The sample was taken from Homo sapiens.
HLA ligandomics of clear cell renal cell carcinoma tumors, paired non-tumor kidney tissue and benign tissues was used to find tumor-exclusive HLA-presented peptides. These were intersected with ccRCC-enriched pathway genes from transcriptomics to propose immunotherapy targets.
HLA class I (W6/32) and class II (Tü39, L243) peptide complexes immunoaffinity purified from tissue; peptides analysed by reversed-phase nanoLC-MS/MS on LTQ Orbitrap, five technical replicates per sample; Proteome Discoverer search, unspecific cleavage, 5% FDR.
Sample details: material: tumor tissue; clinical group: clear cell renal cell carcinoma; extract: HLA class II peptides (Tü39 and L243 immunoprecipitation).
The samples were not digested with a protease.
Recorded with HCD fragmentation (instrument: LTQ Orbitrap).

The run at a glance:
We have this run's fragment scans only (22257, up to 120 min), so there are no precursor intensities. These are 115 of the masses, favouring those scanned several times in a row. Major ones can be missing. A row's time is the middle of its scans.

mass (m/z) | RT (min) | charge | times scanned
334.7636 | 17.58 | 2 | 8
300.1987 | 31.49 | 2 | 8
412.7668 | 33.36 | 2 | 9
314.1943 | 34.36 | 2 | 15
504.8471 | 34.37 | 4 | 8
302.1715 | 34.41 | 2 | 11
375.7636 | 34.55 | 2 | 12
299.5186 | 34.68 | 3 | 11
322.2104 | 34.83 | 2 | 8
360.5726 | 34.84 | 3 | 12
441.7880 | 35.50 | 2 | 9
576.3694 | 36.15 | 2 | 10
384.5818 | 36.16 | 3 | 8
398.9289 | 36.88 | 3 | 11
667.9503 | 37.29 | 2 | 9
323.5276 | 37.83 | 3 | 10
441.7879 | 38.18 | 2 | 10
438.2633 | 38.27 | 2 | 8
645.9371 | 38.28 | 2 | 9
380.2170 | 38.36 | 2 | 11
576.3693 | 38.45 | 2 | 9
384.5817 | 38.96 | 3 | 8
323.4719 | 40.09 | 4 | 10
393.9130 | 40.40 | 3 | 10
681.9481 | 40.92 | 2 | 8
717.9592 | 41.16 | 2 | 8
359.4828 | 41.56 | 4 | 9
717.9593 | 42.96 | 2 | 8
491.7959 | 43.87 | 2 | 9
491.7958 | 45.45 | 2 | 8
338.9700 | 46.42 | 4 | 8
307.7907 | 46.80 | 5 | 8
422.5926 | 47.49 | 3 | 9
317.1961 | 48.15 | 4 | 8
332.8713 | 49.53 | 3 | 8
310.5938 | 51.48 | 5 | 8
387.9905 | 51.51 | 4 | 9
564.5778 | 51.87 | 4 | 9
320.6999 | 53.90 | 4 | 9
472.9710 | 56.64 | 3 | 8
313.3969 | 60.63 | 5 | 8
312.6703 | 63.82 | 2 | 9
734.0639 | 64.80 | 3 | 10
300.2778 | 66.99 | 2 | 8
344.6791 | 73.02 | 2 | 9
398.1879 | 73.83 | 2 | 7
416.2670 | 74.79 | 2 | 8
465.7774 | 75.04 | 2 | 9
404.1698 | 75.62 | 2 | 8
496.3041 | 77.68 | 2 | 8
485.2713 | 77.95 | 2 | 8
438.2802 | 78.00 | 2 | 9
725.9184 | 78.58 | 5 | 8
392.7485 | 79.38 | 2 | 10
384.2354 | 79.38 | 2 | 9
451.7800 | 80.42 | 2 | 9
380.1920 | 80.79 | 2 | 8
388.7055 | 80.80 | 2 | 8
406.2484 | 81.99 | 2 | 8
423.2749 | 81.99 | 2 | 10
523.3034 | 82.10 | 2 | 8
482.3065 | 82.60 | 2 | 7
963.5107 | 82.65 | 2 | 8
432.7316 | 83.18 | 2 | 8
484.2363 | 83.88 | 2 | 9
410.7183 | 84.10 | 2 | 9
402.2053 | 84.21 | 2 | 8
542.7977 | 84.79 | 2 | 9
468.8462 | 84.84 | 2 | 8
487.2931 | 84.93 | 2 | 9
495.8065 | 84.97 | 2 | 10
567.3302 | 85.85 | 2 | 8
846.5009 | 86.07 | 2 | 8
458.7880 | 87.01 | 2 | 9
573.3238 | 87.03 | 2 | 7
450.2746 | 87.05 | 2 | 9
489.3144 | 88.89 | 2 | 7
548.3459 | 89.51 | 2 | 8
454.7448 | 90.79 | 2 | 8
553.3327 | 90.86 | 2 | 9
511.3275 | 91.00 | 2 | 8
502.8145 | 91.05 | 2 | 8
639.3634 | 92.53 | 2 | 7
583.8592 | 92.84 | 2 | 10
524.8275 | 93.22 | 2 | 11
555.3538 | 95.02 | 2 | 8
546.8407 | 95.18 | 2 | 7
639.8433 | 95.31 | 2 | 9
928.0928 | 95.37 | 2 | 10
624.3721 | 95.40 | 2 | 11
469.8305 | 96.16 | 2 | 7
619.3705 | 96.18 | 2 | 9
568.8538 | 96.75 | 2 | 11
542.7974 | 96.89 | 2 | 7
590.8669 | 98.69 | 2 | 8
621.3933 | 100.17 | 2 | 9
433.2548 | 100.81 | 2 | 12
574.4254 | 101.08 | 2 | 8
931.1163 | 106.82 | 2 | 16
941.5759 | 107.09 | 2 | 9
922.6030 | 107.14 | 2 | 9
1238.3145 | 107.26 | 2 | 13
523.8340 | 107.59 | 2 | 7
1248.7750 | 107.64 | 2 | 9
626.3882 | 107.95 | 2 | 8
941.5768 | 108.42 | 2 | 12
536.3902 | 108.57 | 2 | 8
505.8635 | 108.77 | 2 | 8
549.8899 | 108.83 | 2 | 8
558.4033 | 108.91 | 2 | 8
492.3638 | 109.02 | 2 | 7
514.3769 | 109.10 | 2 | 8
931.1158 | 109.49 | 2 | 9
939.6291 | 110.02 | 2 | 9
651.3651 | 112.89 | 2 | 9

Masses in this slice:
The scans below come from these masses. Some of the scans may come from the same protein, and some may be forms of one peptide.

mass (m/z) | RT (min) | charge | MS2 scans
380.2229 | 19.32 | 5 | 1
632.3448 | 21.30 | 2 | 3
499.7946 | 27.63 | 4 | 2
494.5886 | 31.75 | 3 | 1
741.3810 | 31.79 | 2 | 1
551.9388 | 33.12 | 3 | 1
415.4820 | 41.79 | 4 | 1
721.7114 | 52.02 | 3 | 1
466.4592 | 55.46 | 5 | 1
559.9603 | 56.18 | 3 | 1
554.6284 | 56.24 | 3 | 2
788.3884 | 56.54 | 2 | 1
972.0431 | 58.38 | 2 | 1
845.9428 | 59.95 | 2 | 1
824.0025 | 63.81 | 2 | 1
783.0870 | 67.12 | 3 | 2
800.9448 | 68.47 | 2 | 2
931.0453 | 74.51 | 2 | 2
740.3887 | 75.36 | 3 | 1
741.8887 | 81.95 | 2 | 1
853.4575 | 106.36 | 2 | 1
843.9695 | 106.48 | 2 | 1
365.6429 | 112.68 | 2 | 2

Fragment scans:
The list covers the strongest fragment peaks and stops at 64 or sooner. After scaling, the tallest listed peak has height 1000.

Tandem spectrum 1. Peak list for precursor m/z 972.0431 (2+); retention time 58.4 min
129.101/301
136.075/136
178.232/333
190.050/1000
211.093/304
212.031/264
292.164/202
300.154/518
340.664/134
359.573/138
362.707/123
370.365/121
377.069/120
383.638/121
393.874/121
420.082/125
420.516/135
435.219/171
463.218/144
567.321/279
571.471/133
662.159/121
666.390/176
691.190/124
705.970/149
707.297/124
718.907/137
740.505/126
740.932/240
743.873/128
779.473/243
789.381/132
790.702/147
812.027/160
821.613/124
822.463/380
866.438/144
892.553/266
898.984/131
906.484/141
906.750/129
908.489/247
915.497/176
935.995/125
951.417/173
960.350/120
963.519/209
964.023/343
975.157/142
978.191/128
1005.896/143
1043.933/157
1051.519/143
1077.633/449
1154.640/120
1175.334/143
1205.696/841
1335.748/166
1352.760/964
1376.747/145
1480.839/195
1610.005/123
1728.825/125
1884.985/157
Best candidate: LGEYKFQNALLVRYTK
Reliability: 0.99
Also possible: none close
Peak assignments:
y1-H2O 129.101
imm. Y 136.075
internal YK 292.164
b3 300.154
a4 435.219
b4 463.218
y4 567.321
y5 666.390
y12++ 740.932
y6 779.473
y13++ 822.463
b7 866.438
y7 892.553
b15++ 898.984
y15-H2O++ 906.484
y15++ 915.497
p-NH3++ 963.519
p-NH3++ isotope 964.023
b9 1051.519
y9 1077.633
y10 1205.696
y11-NH3 1335.748
y11 1352.760
b12 1376.747
y12 1480.839

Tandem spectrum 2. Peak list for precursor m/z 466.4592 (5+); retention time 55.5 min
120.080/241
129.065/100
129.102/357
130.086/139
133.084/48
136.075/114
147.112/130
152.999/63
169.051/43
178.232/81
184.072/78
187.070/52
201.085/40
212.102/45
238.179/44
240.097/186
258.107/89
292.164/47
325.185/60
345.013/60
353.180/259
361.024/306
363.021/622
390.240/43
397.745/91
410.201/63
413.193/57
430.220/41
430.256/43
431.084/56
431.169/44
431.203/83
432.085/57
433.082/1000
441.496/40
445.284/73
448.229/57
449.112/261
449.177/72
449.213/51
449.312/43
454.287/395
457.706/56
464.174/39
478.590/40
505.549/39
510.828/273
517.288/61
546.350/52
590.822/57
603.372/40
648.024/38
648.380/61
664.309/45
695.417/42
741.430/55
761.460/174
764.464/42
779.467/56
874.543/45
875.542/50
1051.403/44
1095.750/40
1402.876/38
Best candidate: EQLGEYKFQNALLVRYTKK
Reliability: 0.99
Also possible: none close
Peak assignments:
imm. F 120.080
y1-H2O 129.102
y1-NH3 130.086
imm. Y 136.075
y1 147.112
b2-H2O 240.097
b2 258.107
b3-H2O 353.180
y6++ 397.745
b4-H2O 410.201
y7++ 454.287
y8++ 510.828
y9++ 546.350
y10++ 603.372
y5 695.417

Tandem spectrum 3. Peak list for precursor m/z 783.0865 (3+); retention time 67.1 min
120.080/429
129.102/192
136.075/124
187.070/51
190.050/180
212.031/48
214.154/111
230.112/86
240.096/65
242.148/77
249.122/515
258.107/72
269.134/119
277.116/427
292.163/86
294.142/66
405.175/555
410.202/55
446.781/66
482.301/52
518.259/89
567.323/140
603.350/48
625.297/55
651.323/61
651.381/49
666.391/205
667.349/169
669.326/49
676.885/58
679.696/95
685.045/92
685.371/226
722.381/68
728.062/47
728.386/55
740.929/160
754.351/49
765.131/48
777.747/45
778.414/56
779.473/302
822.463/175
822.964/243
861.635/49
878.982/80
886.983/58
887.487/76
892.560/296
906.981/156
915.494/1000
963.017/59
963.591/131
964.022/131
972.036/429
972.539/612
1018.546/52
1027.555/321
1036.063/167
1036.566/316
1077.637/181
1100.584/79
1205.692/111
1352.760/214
Against scan 1, the neutral mass is about 404.17 Da heavier. Recurring here: that scan's y6, y7, y9, y10, y11, y12++, y13++ and y15++.
Best candidate: FEQLGEYKFQNALLVRYTK
Reliability: 0.99
Also possible: none close
Peak assignments:
imm. F 120.080
y1-H2O 129.102
imm. Y 136.075
internal GE 187.070
internal QL-CO 214.154
internal EQ-CO 230.112
internal EQ-H2O 240.096
internal QL 242.148
a2 249.122
internal EQ 258.107
b2 277.116
internal YK 292.163
b3 405.175
y7++ 446.781
y8++ 482.301
b4 518.259
y4 567.323
y10++ 603.350
y5 666.391
y11++ 676.885
y12++ 740.929
y6 779.473
y13++ 822.463
y13++ isotope 822.964
y14++ 886.983
y14++ isotope 887.487
y7 892.560
y15-NH3++ 906.981
y15++ 915.494
y8 963.591
y16++ 972.036
y16++ isotope 972.539
y17-NH3++ 1027.555
y17++ 1036.063
y17++ isotope 1036.566
y9 1077.637
y18++ 1100.584
y10 1205.692
y11 1352.760

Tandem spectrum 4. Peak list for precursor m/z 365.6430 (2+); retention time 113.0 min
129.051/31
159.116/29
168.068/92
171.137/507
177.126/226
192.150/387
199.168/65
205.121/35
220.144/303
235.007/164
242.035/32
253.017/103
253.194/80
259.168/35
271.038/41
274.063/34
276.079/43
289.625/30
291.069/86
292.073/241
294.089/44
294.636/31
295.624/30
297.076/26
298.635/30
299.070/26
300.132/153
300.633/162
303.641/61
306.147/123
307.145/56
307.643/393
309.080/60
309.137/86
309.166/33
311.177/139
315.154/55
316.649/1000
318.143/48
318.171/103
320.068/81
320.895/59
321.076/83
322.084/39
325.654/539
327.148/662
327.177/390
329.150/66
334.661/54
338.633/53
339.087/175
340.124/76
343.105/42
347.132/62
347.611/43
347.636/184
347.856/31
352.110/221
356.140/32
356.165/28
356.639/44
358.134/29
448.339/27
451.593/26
Best candidate: no peptide assigned

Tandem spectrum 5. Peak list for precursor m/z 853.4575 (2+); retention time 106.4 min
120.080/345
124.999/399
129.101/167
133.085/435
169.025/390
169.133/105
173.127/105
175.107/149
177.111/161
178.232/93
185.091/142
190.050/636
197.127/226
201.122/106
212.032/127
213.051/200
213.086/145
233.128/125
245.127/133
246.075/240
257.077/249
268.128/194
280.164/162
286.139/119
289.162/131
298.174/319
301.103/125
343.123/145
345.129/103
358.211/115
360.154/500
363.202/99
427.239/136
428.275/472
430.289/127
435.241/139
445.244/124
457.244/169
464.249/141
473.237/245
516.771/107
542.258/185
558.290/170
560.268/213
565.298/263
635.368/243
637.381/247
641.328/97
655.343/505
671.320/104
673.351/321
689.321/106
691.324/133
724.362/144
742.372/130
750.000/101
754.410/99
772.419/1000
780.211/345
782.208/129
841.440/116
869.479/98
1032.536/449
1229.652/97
Best candidate: DPFLSLVPYPVTTTVG
Reliability: 0.99
Also possible: none close
Peak assignments:
imm. F 120.080
y2 175.107
a2 185.091
b2 213.086
internal PVT-H2O 280.164
internal PVT 298.174
internal PFL 358.211
b3 360.154
a4 445.244
internal VPYP 457.244
b4 473.237
b5-H2O 542.258
internal PYPVT 558.290
b5 560.268
b6-H2O 655.343
b6 673.351
b7-H2O 754.410
b7 772.419
b8 869.479
b9 1032.536

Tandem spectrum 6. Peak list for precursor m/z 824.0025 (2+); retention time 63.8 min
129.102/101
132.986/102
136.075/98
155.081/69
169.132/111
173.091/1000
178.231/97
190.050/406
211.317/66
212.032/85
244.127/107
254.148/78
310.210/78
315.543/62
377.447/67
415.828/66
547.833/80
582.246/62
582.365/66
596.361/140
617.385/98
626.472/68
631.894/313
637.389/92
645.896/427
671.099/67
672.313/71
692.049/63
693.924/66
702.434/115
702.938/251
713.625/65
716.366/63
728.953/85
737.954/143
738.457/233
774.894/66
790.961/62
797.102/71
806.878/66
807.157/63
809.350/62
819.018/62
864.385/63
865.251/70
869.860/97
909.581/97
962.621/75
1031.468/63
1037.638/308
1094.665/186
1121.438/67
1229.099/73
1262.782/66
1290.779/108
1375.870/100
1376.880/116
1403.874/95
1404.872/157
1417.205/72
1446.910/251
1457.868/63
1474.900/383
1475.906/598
Best candidate: RKPSLLTLQGPVLAPG
Reliability: 0.99
Also possible: none close
Peak assignments:
y2-H2O 155.081
y2 173.091
y3 244.127
internal GPV 254.148
internal PVL 310.210
b10++ 547.833
b5 582.365
b11++ 596.361
b12++ 645.896
b13-NH3++ 693.924
b13++ 702.434
b14-H2O++ 728.953
b14++ 737.954
b14++ isotope 738.457
b8 909.581
b9 1037.638
b10 1094.665
a12 1262.782
b12 1290.779
a13 1375.870
a13 isotope 1376.880
b13 1403.874
b13 isotope 1404.872
a14 1446.910
b14-NH3 1457.868
b14 1474.900
b14 isotope 1475.906

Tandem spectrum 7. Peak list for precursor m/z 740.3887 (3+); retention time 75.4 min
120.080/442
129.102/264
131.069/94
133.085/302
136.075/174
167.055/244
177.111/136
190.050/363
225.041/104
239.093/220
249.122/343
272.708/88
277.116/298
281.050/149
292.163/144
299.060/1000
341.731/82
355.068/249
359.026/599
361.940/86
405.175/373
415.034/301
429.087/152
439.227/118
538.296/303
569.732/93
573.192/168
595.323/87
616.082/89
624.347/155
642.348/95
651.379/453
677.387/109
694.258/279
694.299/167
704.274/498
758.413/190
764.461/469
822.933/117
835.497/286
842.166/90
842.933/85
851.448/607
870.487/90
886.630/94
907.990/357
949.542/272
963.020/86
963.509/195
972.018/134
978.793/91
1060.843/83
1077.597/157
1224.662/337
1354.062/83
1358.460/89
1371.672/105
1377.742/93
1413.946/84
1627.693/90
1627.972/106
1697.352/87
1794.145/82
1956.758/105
Relative to scan 3, the neutral mass is about 128.09 Da lighter. Recurring here: scan 3's b2 and b3. Shifted by that mass: that scan's y4 to 439.227 (y3 here), y5 to 538.296 (y4 here), y6 to 651.379 (y5 here), y7 to 764.461 (y6 here), y8 to 835.497 (y7 here).
Best candidate: FEQLGEYKFQNALLVRYT
Reliability: 0.99
Also possible: none close
Peak assignments:
imm. F 120.080
imm. Y 136.075
a2 249.122
b2 277.116
internal YK 292.163
b3 405.175
y3 439.227
y4 538.296
y5 651.379
y12++ 758.413
y6 764.461
y13++ 822.933
y7 835.497
y14-NH3++ 842.933
y14++ 851.448
y15++ 907.990
y8 949.542
y16-H2O++ 963.020
y16-NH3++ 963.509
y16++ 972.018
y9 1077.597
y10 1224.662

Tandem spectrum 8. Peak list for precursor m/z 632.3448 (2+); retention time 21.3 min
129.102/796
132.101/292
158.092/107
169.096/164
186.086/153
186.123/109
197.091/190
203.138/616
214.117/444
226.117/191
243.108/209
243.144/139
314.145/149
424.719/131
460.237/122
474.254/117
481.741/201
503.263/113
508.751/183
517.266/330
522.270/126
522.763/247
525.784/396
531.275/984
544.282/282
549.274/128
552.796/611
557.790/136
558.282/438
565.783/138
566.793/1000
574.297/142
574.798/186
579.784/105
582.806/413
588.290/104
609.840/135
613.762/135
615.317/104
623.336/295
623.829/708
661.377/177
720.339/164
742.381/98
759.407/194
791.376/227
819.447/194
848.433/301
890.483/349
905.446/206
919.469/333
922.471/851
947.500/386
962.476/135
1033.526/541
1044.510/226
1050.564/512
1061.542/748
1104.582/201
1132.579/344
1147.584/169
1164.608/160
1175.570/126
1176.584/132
Best candidate: VNKYRGTAGNAL
Reliability: 0.99
Also possible: none close
Peak assignments:
y1 132.101
internal NA-CO 158.092
internal NA 186.086
a2 186.123
b2-NH3 197.091
y2 203.138
b2 214.117
internal AGN 243.108
internal NK 243.144
internal AGNA 314.145
b9++ 474.254
b10-H2O++ 522.270
b10-NH3++ 522.763
y10++ 525.784
b10++ 531.275
b11-H2O++ 557.790
b11-NH3++ 558.282
b11++ 566.793
y11-NH3++ 574.297
y11-NH3++ isotope 574.798
y11++ 582.806
p-H2O++ 623.336
p-NH3++ 623.829
b5 661.377
y8-NH3 742.381
y8 759.407
b7 819.447
b8 890.483
y9-NH3 905.446
y9 922.471
b9 947.500
b10-NH3 1044.510
y10 1050.564
b10 1061.542
a11 1104.582
b11 1132.579
y11-NH3 1147.584
y11 1164.608

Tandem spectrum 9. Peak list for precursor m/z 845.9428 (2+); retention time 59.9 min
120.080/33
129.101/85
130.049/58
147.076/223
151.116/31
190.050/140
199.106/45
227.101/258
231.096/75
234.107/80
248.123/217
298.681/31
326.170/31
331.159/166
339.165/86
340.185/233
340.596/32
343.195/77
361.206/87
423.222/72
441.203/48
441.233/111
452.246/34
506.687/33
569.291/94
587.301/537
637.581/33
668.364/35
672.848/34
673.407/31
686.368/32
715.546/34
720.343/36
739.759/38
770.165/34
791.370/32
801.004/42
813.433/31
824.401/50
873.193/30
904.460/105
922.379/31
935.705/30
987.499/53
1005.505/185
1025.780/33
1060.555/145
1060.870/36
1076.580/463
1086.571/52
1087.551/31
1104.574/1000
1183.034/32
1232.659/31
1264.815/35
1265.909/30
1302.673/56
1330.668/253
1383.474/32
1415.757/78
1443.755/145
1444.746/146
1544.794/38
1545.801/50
Best candidate: GSQQYRALTVPELTQ
Reliability: 0.99
Also possible: none close
Peak assignments:
y1-NH3 130.049
y1 147.076
internal PE-CO 199.106
internal PE 227.101
y2-NH3 231.096
y2 248.123
internal VPE 326.170
internal PEL 340.185
y3-H2O 343.195
y3 361.206
internal PELT 441.233
y5-H2O 569.291
y5 587.301
y6-H2O 668.364
y6 686.368
b6 720.343
b7 791.370
b8 904.460
b9-H2O 987.499
b9 1005.505
a10 1076.580
b10-H2O 1086.571
b10-NH3 1087.551
b10 1104.574
a12 1302.673
b12 1330.668
a13 1415.757
b13 1443.755
b13 isotope 1444.746
b14 1544.794
b14 isotope 1545.801

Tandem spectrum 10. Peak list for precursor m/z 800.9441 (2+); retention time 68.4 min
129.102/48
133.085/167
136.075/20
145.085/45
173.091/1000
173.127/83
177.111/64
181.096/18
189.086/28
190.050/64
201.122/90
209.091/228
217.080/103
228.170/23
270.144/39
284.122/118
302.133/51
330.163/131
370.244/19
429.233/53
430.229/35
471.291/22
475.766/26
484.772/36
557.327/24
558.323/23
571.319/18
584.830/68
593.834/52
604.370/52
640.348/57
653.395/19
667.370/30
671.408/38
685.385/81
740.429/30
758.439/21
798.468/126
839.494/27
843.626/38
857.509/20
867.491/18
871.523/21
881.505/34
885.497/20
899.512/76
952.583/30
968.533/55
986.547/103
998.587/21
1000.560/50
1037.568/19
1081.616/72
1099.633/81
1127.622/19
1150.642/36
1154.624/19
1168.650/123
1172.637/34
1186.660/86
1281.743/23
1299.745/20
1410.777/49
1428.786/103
Best candidate: SEIVKQITSISIEPG
Reliability: 0.99
Also possible: none close
Peak assignments:
y2 173.091
internal SI-CO 173.127
a2 189.086
internal SI 201.122
b2 217.080
internal VK 228.170
y3-H2O 284.122
y3 302.133
b3 330.163
internal KQI 370.244
b4 429.233
internal QITS 430.229
internal KQIT 471.291
b9-H2O++ 484.772
b5 557.327
b11-H2O++ 584.830
b11++ 593.834
b6-H2O 667.370
b6 685.385
b7 798.468
a8 871.523
b8-H2O 881.505
b8 899.512
b9-H2O 968.533
b9 986.547
b10-H2O 1081.616
b10 1099.633
b11-H2O 1168.650
y11 1172.637
b11 1186.660
b12-H2O 1281.743
b12 1299.745
b13-H2O 1410.777
b13 1428.786

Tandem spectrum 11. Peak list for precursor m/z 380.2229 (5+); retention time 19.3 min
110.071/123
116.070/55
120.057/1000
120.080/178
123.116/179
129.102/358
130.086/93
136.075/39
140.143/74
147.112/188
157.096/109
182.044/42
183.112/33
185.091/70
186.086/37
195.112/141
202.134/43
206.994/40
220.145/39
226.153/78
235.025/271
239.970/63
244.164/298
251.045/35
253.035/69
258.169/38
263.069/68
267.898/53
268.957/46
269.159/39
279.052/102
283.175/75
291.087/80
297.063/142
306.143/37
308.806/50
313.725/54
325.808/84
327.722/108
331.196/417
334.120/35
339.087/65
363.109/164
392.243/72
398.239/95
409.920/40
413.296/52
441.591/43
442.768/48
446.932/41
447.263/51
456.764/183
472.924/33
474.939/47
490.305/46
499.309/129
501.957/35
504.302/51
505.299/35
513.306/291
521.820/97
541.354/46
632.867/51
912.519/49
Best candidate: RKKQIEELKGQEVSPK
Reliability: 0.99
Also possible: none close
Peak assignments:
y1-H2O 129.102
y1-NH3 130.086
y1 147.112
y3-H2O++ 157.096
y2-H2O 226.153
y2 244.164
b5++ 327.722
y3 331.196
b6++ 392.243
b3 413.296
b11+++ 446.932
b11+++ isotope 447.263
b7++ 456.764
b8-H2O++ 504.302
b8++ 513.306
b4 541.354
b7 912.519

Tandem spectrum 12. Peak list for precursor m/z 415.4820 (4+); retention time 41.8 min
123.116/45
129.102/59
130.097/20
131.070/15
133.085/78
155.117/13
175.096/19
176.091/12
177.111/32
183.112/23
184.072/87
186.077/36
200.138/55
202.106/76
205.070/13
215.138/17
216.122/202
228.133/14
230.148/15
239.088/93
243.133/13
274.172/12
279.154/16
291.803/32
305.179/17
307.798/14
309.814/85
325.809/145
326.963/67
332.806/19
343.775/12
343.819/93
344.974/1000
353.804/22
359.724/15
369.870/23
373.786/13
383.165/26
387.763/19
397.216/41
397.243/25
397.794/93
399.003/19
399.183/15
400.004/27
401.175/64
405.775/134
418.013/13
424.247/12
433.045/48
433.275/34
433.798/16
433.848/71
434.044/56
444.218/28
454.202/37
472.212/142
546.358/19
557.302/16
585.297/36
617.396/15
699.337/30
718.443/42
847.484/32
Best candidate: ERDALNIETAIKTKG
Reliability: 0.90
Also possible: none close
Peak assignments:
y3 305.179
y7++ 359.724
b3-H2O 383.165
b3 401.175
y8++ 424.247
y4 433.275
a4 444.218
b4-H2O 454.202
b4 472.212
y5 546.358
a5 557.302
b5 585.297
y6 617.396
b6 699.337
y7 718.443
y8 847.484

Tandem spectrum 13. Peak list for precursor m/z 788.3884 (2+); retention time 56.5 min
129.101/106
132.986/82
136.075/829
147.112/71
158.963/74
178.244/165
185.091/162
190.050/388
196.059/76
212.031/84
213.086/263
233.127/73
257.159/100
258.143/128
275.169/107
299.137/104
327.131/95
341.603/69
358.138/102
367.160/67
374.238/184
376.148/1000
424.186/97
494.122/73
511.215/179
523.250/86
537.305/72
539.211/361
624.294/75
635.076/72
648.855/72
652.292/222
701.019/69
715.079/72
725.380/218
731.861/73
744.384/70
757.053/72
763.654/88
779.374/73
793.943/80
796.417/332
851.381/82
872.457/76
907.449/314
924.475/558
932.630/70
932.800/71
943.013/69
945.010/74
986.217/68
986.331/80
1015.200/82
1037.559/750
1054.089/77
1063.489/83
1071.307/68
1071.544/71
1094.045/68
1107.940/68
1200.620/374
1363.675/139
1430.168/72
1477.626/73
Best candidate: DPYYIQASTYVQK
Reliability: 0.99
Also possible: none close
Peak assignments:
y1-H2O 129.101
imm. Y 136.075
y1 147.112
a2 185.091
b2 213.086
y2-H2O 257.159
y2-NH3 258.143
y2 275.169
internal YY-CO 299.137
internal YY 327.131
b3-H2O 358.138
y3 374.238
b3 376.148
internal PYY 424.186
a4 511.215
y4 537.305
b4 539.211
a5 624.294
b5 652.292
y6 725.380
p-H2O++ 779.374
y7 796.417
b7 851.381
y8-NH3 907.449
y8 924.475
y9 1037.559
y10 1200.620
y11 1363.675

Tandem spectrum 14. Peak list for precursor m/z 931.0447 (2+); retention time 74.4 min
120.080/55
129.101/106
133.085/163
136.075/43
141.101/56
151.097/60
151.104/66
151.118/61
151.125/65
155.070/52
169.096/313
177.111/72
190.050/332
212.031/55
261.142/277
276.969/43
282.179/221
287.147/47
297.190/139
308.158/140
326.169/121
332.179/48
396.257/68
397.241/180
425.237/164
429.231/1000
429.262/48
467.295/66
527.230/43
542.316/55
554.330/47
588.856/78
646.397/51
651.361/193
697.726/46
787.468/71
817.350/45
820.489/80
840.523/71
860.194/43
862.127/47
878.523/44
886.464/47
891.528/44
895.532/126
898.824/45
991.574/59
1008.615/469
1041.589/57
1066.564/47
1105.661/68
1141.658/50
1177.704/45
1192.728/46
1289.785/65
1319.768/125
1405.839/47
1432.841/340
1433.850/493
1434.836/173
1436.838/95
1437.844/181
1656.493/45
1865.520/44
Best candidate: (pyro)-QTLVPAKVASKNVIPALE
Reliability: 0.90
Also possible: none close
Peak assignments:
y2 261.142
internal IPA 282.179
internal PAK 297.190
b3-H2O 308.158
b3 326.169
y3 332.179
internal VPAK 396.257
a4 397.241
b4 425.237
y4 429.231
internal PAKVA 467.295
y5 542.316
internal PAKVAS 554.330
b8 820.489
b9 891.528
y10 1041.589
b13 1319.768
b14 1432.841
b14 isotope 1433.850
b14 2nd isotope 1434.836
y14 1436.838

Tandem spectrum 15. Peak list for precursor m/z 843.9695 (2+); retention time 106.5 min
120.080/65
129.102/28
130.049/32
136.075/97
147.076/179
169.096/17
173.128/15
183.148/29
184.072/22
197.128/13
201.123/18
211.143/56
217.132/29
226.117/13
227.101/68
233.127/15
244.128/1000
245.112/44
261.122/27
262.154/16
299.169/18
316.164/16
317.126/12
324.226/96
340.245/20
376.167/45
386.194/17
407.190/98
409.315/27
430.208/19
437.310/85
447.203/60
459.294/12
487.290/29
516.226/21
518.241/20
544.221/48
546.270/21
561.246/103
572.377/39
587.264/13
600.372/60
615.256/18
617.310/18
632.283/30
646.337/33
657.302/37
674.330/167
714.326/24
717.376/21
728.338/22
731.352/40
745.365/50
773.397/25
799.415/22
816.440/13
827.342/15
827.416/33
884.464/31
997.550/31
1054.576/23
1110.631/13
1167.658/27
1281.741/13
Best candidate: VAPFMANIPLLLYPQ
Reliability: 0.99
Also possible: none close
Peak assignments:
imm. F 120.080
y1-NH3 130.049
imm. Y 136.075
y1 147.076
internal AP 169.096
internal IP-CO 183.148
internal IP 211.143
y2-H2O 226.117
y2-NH3 227.101
internal YP-CO 233.127
y2 244.128
internal YP 261.122
internal ANI 299.169
internal APF 316.164
internal MAN 317.126
internal IPL 324.226
internal PFM 376.167
y3 407.190
internal MANI 430.208
internal IPLL 437.310
internal APFM 447.203
internal LLYP 487.290
b5 546.270
internal PFMAN 561.246
internal PLLLY 600.372
b6 617.310
internal PFMANI 674.330
b7-NH3 714.326
b7 731.352
b8-NH3 827.416
b10 1054.576
b11 1167.658

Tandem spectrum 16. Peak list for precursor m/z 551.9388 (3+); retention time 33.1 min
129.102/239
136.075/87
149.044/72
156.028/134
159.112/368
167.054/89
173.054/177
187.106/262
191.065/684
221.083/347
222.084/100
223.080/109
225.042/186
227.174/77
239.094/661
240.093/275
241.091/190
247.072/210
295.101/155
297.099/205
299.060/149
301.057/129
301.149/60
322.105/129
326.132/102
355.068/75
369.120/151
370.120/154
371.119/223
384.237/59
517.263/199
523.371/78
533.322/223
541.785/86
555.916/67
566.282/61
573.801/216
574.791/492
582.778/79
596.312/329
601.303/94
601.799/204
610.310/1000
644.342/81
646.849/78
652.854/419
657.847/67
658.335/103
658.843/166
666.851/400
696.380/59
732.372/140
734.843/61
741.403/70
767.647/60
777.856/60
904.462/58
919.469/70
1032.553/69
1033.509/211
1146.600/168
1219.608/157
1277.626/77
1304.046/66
Best candidate: SVNKYRGTAGNALMDG
Reliability: 0.90
Also possible: none close
Peak assignments:
imm. Y 136.075
a2 159.112
y2-H2O 173.054
b2 187.106
y2 191.065
b3 301.149
y3 322.105
b11-NH3++ 566.282
b11++ 574.791
b12-H2O++ 601.303
b12-NH3++ 601.799
b12++ 610.310
b13-H2O++ 657.847
b13-NH3++ 658.335
b13-NH3++ isotope 658.843
b13++ 666.851
b14++ 732.372
b12 1219.608

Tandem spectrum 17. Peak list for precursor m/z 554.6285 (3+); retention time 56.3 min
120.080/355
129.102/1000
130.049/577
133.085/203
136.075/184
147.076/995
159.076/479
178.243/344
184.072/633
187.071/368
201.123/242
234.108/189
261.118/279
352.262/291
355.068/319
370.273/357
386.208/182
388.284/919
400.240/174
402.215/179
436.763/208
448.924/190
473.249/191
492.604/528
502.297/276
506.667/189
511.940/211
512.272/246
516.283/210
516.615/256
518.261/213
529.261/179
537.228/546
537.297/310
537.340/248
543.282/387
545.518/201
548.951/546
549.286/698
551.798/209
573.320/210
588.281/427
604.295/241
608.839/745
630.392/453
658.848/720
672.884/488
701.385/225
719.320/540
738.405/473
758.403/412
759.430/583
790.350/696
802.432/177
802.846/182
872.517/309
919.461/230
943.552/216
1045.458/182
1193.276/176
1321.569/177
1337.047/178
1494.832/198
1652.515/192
Best candidate: DAMKAAMALEKKLNQ
Reliability: 0.99
Also possible: none close
Peak assignments:
y1-NH3 130.049
y1 147.076
a2 159.076
b2 187.071
y2 261.118
internal AMKA 402.215
y7++ 436.763
y12+++ 448.924
y13+++ 492.604
y4 502.297
y14+++ 516.283
y14+++ isotope 516.615
p-NH3+++ 548.951
p-NH3+++ isotope 549.286
y10++ 573.320
b6 588.281
y11++ 608.839
y5 630.392
y12++ 672.884
b13++ 701.385
b7 719.320
y13++ 738.405
b14++ 758.403
y6 759.430
b8 790.350
y7 872.517
y8 943.552

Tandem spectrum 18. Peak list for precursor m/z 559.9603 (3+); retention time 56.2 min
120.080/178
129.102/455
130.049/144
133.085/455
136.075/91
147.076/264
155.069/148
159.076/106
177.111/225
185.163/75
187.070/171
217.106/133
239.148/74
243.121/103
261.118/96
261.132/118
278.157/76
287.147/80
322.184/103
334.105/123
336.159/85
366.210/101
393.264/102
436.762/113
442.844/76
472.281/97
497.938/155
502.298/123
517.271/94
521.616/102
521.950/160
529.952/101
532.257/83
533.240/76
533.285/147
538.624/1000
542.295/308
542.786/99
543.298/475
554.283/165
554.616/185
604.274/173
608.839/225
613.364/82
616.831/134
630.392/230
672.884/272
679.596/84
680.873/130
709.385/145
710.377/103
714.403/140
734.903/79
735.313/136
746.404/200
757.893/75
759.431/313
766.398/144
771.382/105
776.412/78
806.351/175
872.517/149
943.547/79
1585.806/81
Against scan 17, the neutral mass is about 16.00 Da heavier. Shared peaks include that scan's y4, y5, y6, y7, y7++, y8, y11++ and y12++. Shifted by that mass, divided by the ion's charge: that scan's b6 to 604.274, b7 to 735.313, b8 to 806.351, b13++ to 709.385, b14++ to 766.398.
Best candidate: DAM(ox)KAAMALEKKLNQ
Reliability: 0.99
Also possible: none close
Peak assignments:
y1-NH3 130.049
y1 147.076
a2 159.076
b2 187.070
y2 261.118
b3 334.105
y7++ 436.762
y8++ 472.281
y13+++ 497.938
y4 502.298
y14+++ 521.616
y14+++ isotope 521.950
b5 533.240
p-CH4SO+++ 538.624
p-NH3+++ 554.283
p-NH3+++ isotope 554.616
b6 604.274
y11++ 608.839
y5-NH3 613.364
y5 630.392
y12++ 672.884
b13++ 709.385
y13-CH4SO++ 714.403
b7 735.313
y13++ 746.404
b14-NH3++ 757.893
y6 759.431
b14++ 766.398
b8 806.351
y7 872.517
y8 943.547

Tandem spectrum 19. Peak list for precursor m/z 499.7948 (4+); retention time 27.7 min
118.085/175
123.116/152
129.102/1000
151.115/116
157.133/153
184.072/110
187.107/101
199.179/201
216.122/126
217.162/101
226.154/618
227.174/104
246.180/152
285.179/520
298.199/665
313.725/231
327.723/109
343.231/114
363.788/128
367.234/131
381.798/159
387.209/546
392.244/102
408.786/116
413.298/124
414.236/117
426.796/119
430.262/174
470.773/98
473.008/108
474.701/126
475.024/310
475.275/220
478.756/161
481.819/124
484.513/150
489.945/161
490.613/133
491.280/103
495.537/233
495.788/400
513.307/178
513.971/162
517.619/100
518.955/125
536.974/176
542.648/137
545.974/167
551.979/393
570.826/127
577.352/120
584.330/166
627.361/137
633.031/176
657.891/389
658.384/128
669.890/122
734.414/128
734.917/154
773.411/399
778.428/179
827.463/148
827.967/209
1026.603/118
Relative to scan 11, this peptide measures about 99.07 Da heavier. Recurring here: scan 11's b3, b5++, b6++ and b8++. Moved by the same mass: that scan's y1 to 246.180 (y2 here), y2 to 343.231 (y3 here), y3 to 430.262 (y4 here).
Best candidate: RKKQIEELKGQEVSPKV
Reliability: 0.99
Also possible: none close
Peak assignments:
y1 118.085
y2 246.180
b5++ 327.723
y3 343.231
b6++ 392.244
b3 413.298
y4 430.262
b12+++ 489.945
p-NH3++++ 495.537
p-NH3++++ isotope 495.788
b8++ 513.307
b14+++ 551.979
b9++ 577.352
b15+++ 584.330
b11++ 669.890
b12++ 734.414
b12++ isotope 734.917
b14++ 827.463
b14++ isotope 827.967

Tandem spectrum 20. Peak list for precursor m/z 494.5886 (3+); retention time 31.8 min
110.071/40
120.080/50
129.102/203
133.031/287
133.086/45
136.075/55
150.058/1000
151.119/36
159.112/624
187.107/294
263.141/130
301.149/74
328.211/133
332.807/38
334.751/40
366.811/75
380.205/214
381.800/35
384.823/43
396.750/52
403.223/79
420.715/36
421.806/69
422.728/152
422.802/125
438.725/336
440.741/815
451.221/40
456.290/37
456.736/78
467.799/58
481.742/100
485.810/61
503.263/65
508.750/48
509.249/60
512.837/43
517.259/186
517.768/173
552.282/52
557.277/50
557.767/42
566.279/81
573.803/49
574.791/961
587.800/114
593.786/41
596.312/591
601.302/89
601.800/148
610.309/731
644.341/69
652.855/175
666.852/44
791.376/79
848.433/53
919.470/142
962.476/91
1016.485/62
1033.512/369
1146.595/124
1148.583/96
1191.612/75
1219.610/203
Compared with scan 16, the neutral mass is about 172.05 Da lighter. Recurring here: that scan's b2, b3, b11++, b12, b12++ and b13++. Shifted by that mass: that scan's y3 to 150.058 (y1 here).
Best candidate: SVNKYRGTAGNALM
Reliability: 0.99
Also possible: none close
Peak assignments:
imm. Y 136.075
y1 150.058
a2 159.112
b2 187.107
y2 263.141
b3 301.149
b10++ 517.768
b11-NH3++ 566.279
b11++ 574.791
b12-H2O++ 601.302
b12-NH3++ 601.800
b12++ 610.309
b13++ 666.852
b11 1148.583
a12 1191.612
b12 1219.610

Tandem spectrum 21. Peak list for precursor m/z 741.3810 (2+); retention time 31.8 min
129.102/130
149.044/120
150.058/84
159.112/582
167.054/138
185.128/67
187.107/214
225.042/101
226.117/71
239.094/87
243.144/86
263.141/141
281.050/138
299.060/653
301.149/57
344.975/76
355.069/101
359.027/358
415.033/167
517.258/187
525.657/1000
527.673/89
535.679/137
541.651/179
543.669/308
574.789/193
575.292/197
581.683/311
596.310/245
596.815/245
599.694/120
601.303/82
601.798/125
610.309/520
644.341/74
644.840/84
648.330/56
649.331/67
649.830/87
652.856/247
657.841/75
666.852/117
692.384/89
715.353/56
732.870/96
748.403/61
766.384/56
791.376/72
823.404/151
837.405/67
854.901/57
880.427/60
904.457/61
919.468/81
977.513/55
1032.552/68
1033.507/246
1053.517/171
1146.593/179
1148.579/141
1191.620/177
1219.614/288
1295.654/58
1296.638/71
Same neutral mass as scan 20, at another charge and at about the same time. Recurring here: scan 20's b3, b11, b11++, b12, b12++, b13++, y1 and y2.
Best candidate: SVNKYRGTAGNALM
Reliability: 0.99
Also possible: none close
Peak assignments:
y1 150.058
a2 159.112
b2 187.107
y2 263.141
b3 301.149
b11++ 574.789
b11++ isotope 575.292
b12-H2O++ 601.303
b12-NH3++ 601.798
b12++ 610.309
y12++ 648.330
b13-H2O++ 657.841
b13++ 666.852
p-NH3++ 732.870
b6 748.403
b9 977.513
y10 1053.517
b11 1148.579
a12 1191.620
b12 1219.614
y12 1295.654
y12 isotope 1296.638

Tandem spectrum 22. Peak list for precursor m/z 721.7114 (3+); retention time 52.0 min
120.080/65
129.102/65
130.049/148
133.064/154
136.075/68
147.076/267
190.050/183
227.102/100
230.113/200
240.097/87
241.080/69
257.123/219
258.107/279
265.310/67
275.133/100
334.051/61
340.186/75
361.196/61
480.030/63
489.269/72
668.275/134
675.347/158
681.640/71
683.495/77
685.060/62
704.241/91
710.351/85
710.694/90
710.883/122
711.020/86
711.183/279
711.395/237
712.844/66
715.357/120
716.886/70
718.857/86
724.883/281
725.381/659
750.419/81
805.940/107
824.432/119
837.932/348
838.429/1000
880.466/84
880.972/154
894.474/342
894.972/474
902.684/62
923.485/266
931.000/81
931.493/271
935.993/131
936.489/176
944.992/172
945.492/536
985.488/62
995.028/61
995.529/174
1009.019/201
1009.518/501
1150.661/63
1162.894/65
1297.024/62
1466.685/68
Best candidate: TSRGSQQYRALTVPELTQQ
Reliability: 0.90
Also possible: none close
Peak assignments:
y1-NH3 130.049
imm. Y 136.075
y1 147.076
y2-H2O 257.123
y2-NH3 258.107
y2 275.133
internal PEL 340.186
y4 489.269
b12++ 675.347
y6 715.357
b13++ 724.883
b15++ 837.932
b16++ 894.474
b16++ isotope 894.972
b17-H2O++ 935.993
b17-NH3++ 936.489
b17++ 944.992
b18++ 1009.019

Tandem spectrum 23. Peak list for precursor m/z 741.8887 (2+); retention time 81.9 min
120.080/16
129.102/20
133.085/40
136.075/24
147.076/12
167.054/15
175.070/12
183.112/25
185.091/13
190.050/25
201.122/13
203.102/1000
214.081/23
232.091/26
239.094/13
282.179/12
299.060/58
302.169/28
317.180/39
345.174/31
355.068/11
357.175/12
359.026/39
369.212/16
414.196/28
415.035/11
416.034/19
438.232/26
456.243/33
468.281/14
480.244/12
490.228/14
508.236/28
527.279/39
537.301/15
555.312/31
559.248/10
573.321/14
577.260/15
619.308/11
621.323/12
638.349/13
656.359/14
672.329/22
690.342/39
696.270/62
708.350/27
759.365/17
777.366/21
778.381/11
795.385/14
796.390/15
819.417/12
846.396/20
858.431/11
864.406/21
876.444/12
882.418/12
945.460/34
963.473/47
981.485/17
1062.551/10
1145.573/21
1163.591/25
Best candidate: SSGLYSLSSVVTVPS
Reliability: 0.99
Also possible: none close
Peak assignments:
imm. Y 136.075
a2 147.076
b2 175.070
internal SL-H2O 183.112
y2-H2O 185.091
internal SL 201.122
y2 203.102
b3-H2O 214.081
b3 232.091
y3 302.169
a4 317.180
b4 345.174
a5 480.244
b5-H2O 490.228
b5 508.236
b6-H2O 577.260
b7-H2O 690.342
b7 708.350
b8-H2O 777.366
b8-H2O isotope 778.381
b8 795.385
b9-H2O 864.406
b9 882.418
b10-H2O 963.473
b10 981.485
b11-H2O 1062.551
b12-H2O 1163.591

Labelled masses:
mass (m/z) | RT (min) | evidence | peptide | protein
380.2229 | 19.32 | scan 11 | RKKQIEELKGQEVSPK | UCHL1
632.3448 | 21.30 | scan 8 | VNKYRGTAGNAL | FGB
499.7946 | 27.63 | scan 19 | RKKQIEELKGQEVSPKV | UCHL1
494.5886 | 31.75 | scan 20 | SVNKYRGTAGNALM | FGB
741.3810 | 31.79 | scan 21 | SVNKYRGTAGNALM | FGB
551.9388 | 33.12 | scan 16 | SVNKYRGTAGNALMDG | FGB
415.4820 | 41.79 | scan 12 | ERDALNIETAIKTKG | ANXA2 (or a close relative)
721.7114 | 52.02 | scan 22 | TSRGSQQYRALTVPELTQQ | TUBB4A (or a close relative)
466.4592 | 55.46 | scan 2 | EQLGEYKFQNALLVRYTKK | ALB
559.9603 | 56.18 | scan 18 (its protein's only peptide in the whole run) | DAM(ox)KAAMALEKKLNQ | FTL (rests on one peptide)
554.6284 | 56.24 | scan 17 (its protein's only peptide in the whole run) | DAMKAAMALEKKLNQ | FTL (rests on one peptide)
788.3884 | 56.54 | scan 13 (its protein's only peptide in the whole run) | DPYYIQASTYVQK | LOX (rests on one peptide)
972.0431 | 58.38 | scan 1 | LGEYKFQNALLVRYTK | ALB
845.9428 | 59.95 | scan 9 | GSQQYRALTVPELTQ | TUBB4A (or a close relative)
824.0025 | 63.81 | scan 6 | RKPSLLTLQGPVLAPG | LILRA6 (or a close relative)
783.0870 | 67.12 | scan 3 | FEQLGEYKFQNALLVRYTK | ALB
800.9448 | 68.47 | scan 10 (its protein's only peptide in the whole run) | SEIVKQITSISIEPG | RPS20 (rests on one peptide)
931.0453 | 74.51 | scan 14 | (pyro)-QTLVPAKVASKNVIPALE | PSAP
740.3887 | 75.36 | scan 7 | FEQLGEYKFQNALLVRYT | ALB
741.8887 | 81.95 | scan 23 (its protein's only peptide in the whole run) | SSGLYSLSSVVTVPS | Immunoglobulin gamma-1 heavy chain (P0DOX5) (or a close relative) (rests on one peptide)
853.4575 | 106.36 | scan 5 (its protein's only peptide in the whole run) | DPFLSLVPYPVTTTVG | CD36 (rests on one peptide)
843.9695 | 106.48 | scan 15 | VAPFMANIPLLLYPQ | PSAP
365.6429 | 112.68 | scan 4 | unknown | -

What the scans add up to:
- Scans 1, 2, 3 and 7: 4 peptides of Albumin (ALB, P02768). These scans cover residues 419-438 of its 609 residues.
- Scans 8, 16, 20 and 21: 3 peptides of Fibrinogen beta chain (FGB, P02675). These scans cover residues 371-386 of its 491 residues.
- Scans 9 and 22: 2 peptides of Tubulin beta-4A chain (TUBB4A, P04350). These scans cover residues 274-292 of its 444 residues. Each could also come from a close relative.
- Scans 11 and 19: 2 peptides of Ubiquitin carboxyl-terminal hydrolase isozyme L1 (UCHL1, P09936). These scans cover residues 63-79 of its 223 residues.
- Scans 14 and 15: 2 peptides of Prosaposin (PSAP, P07602). These scans cover residues 168-182 and 280-297 of its 524 residues.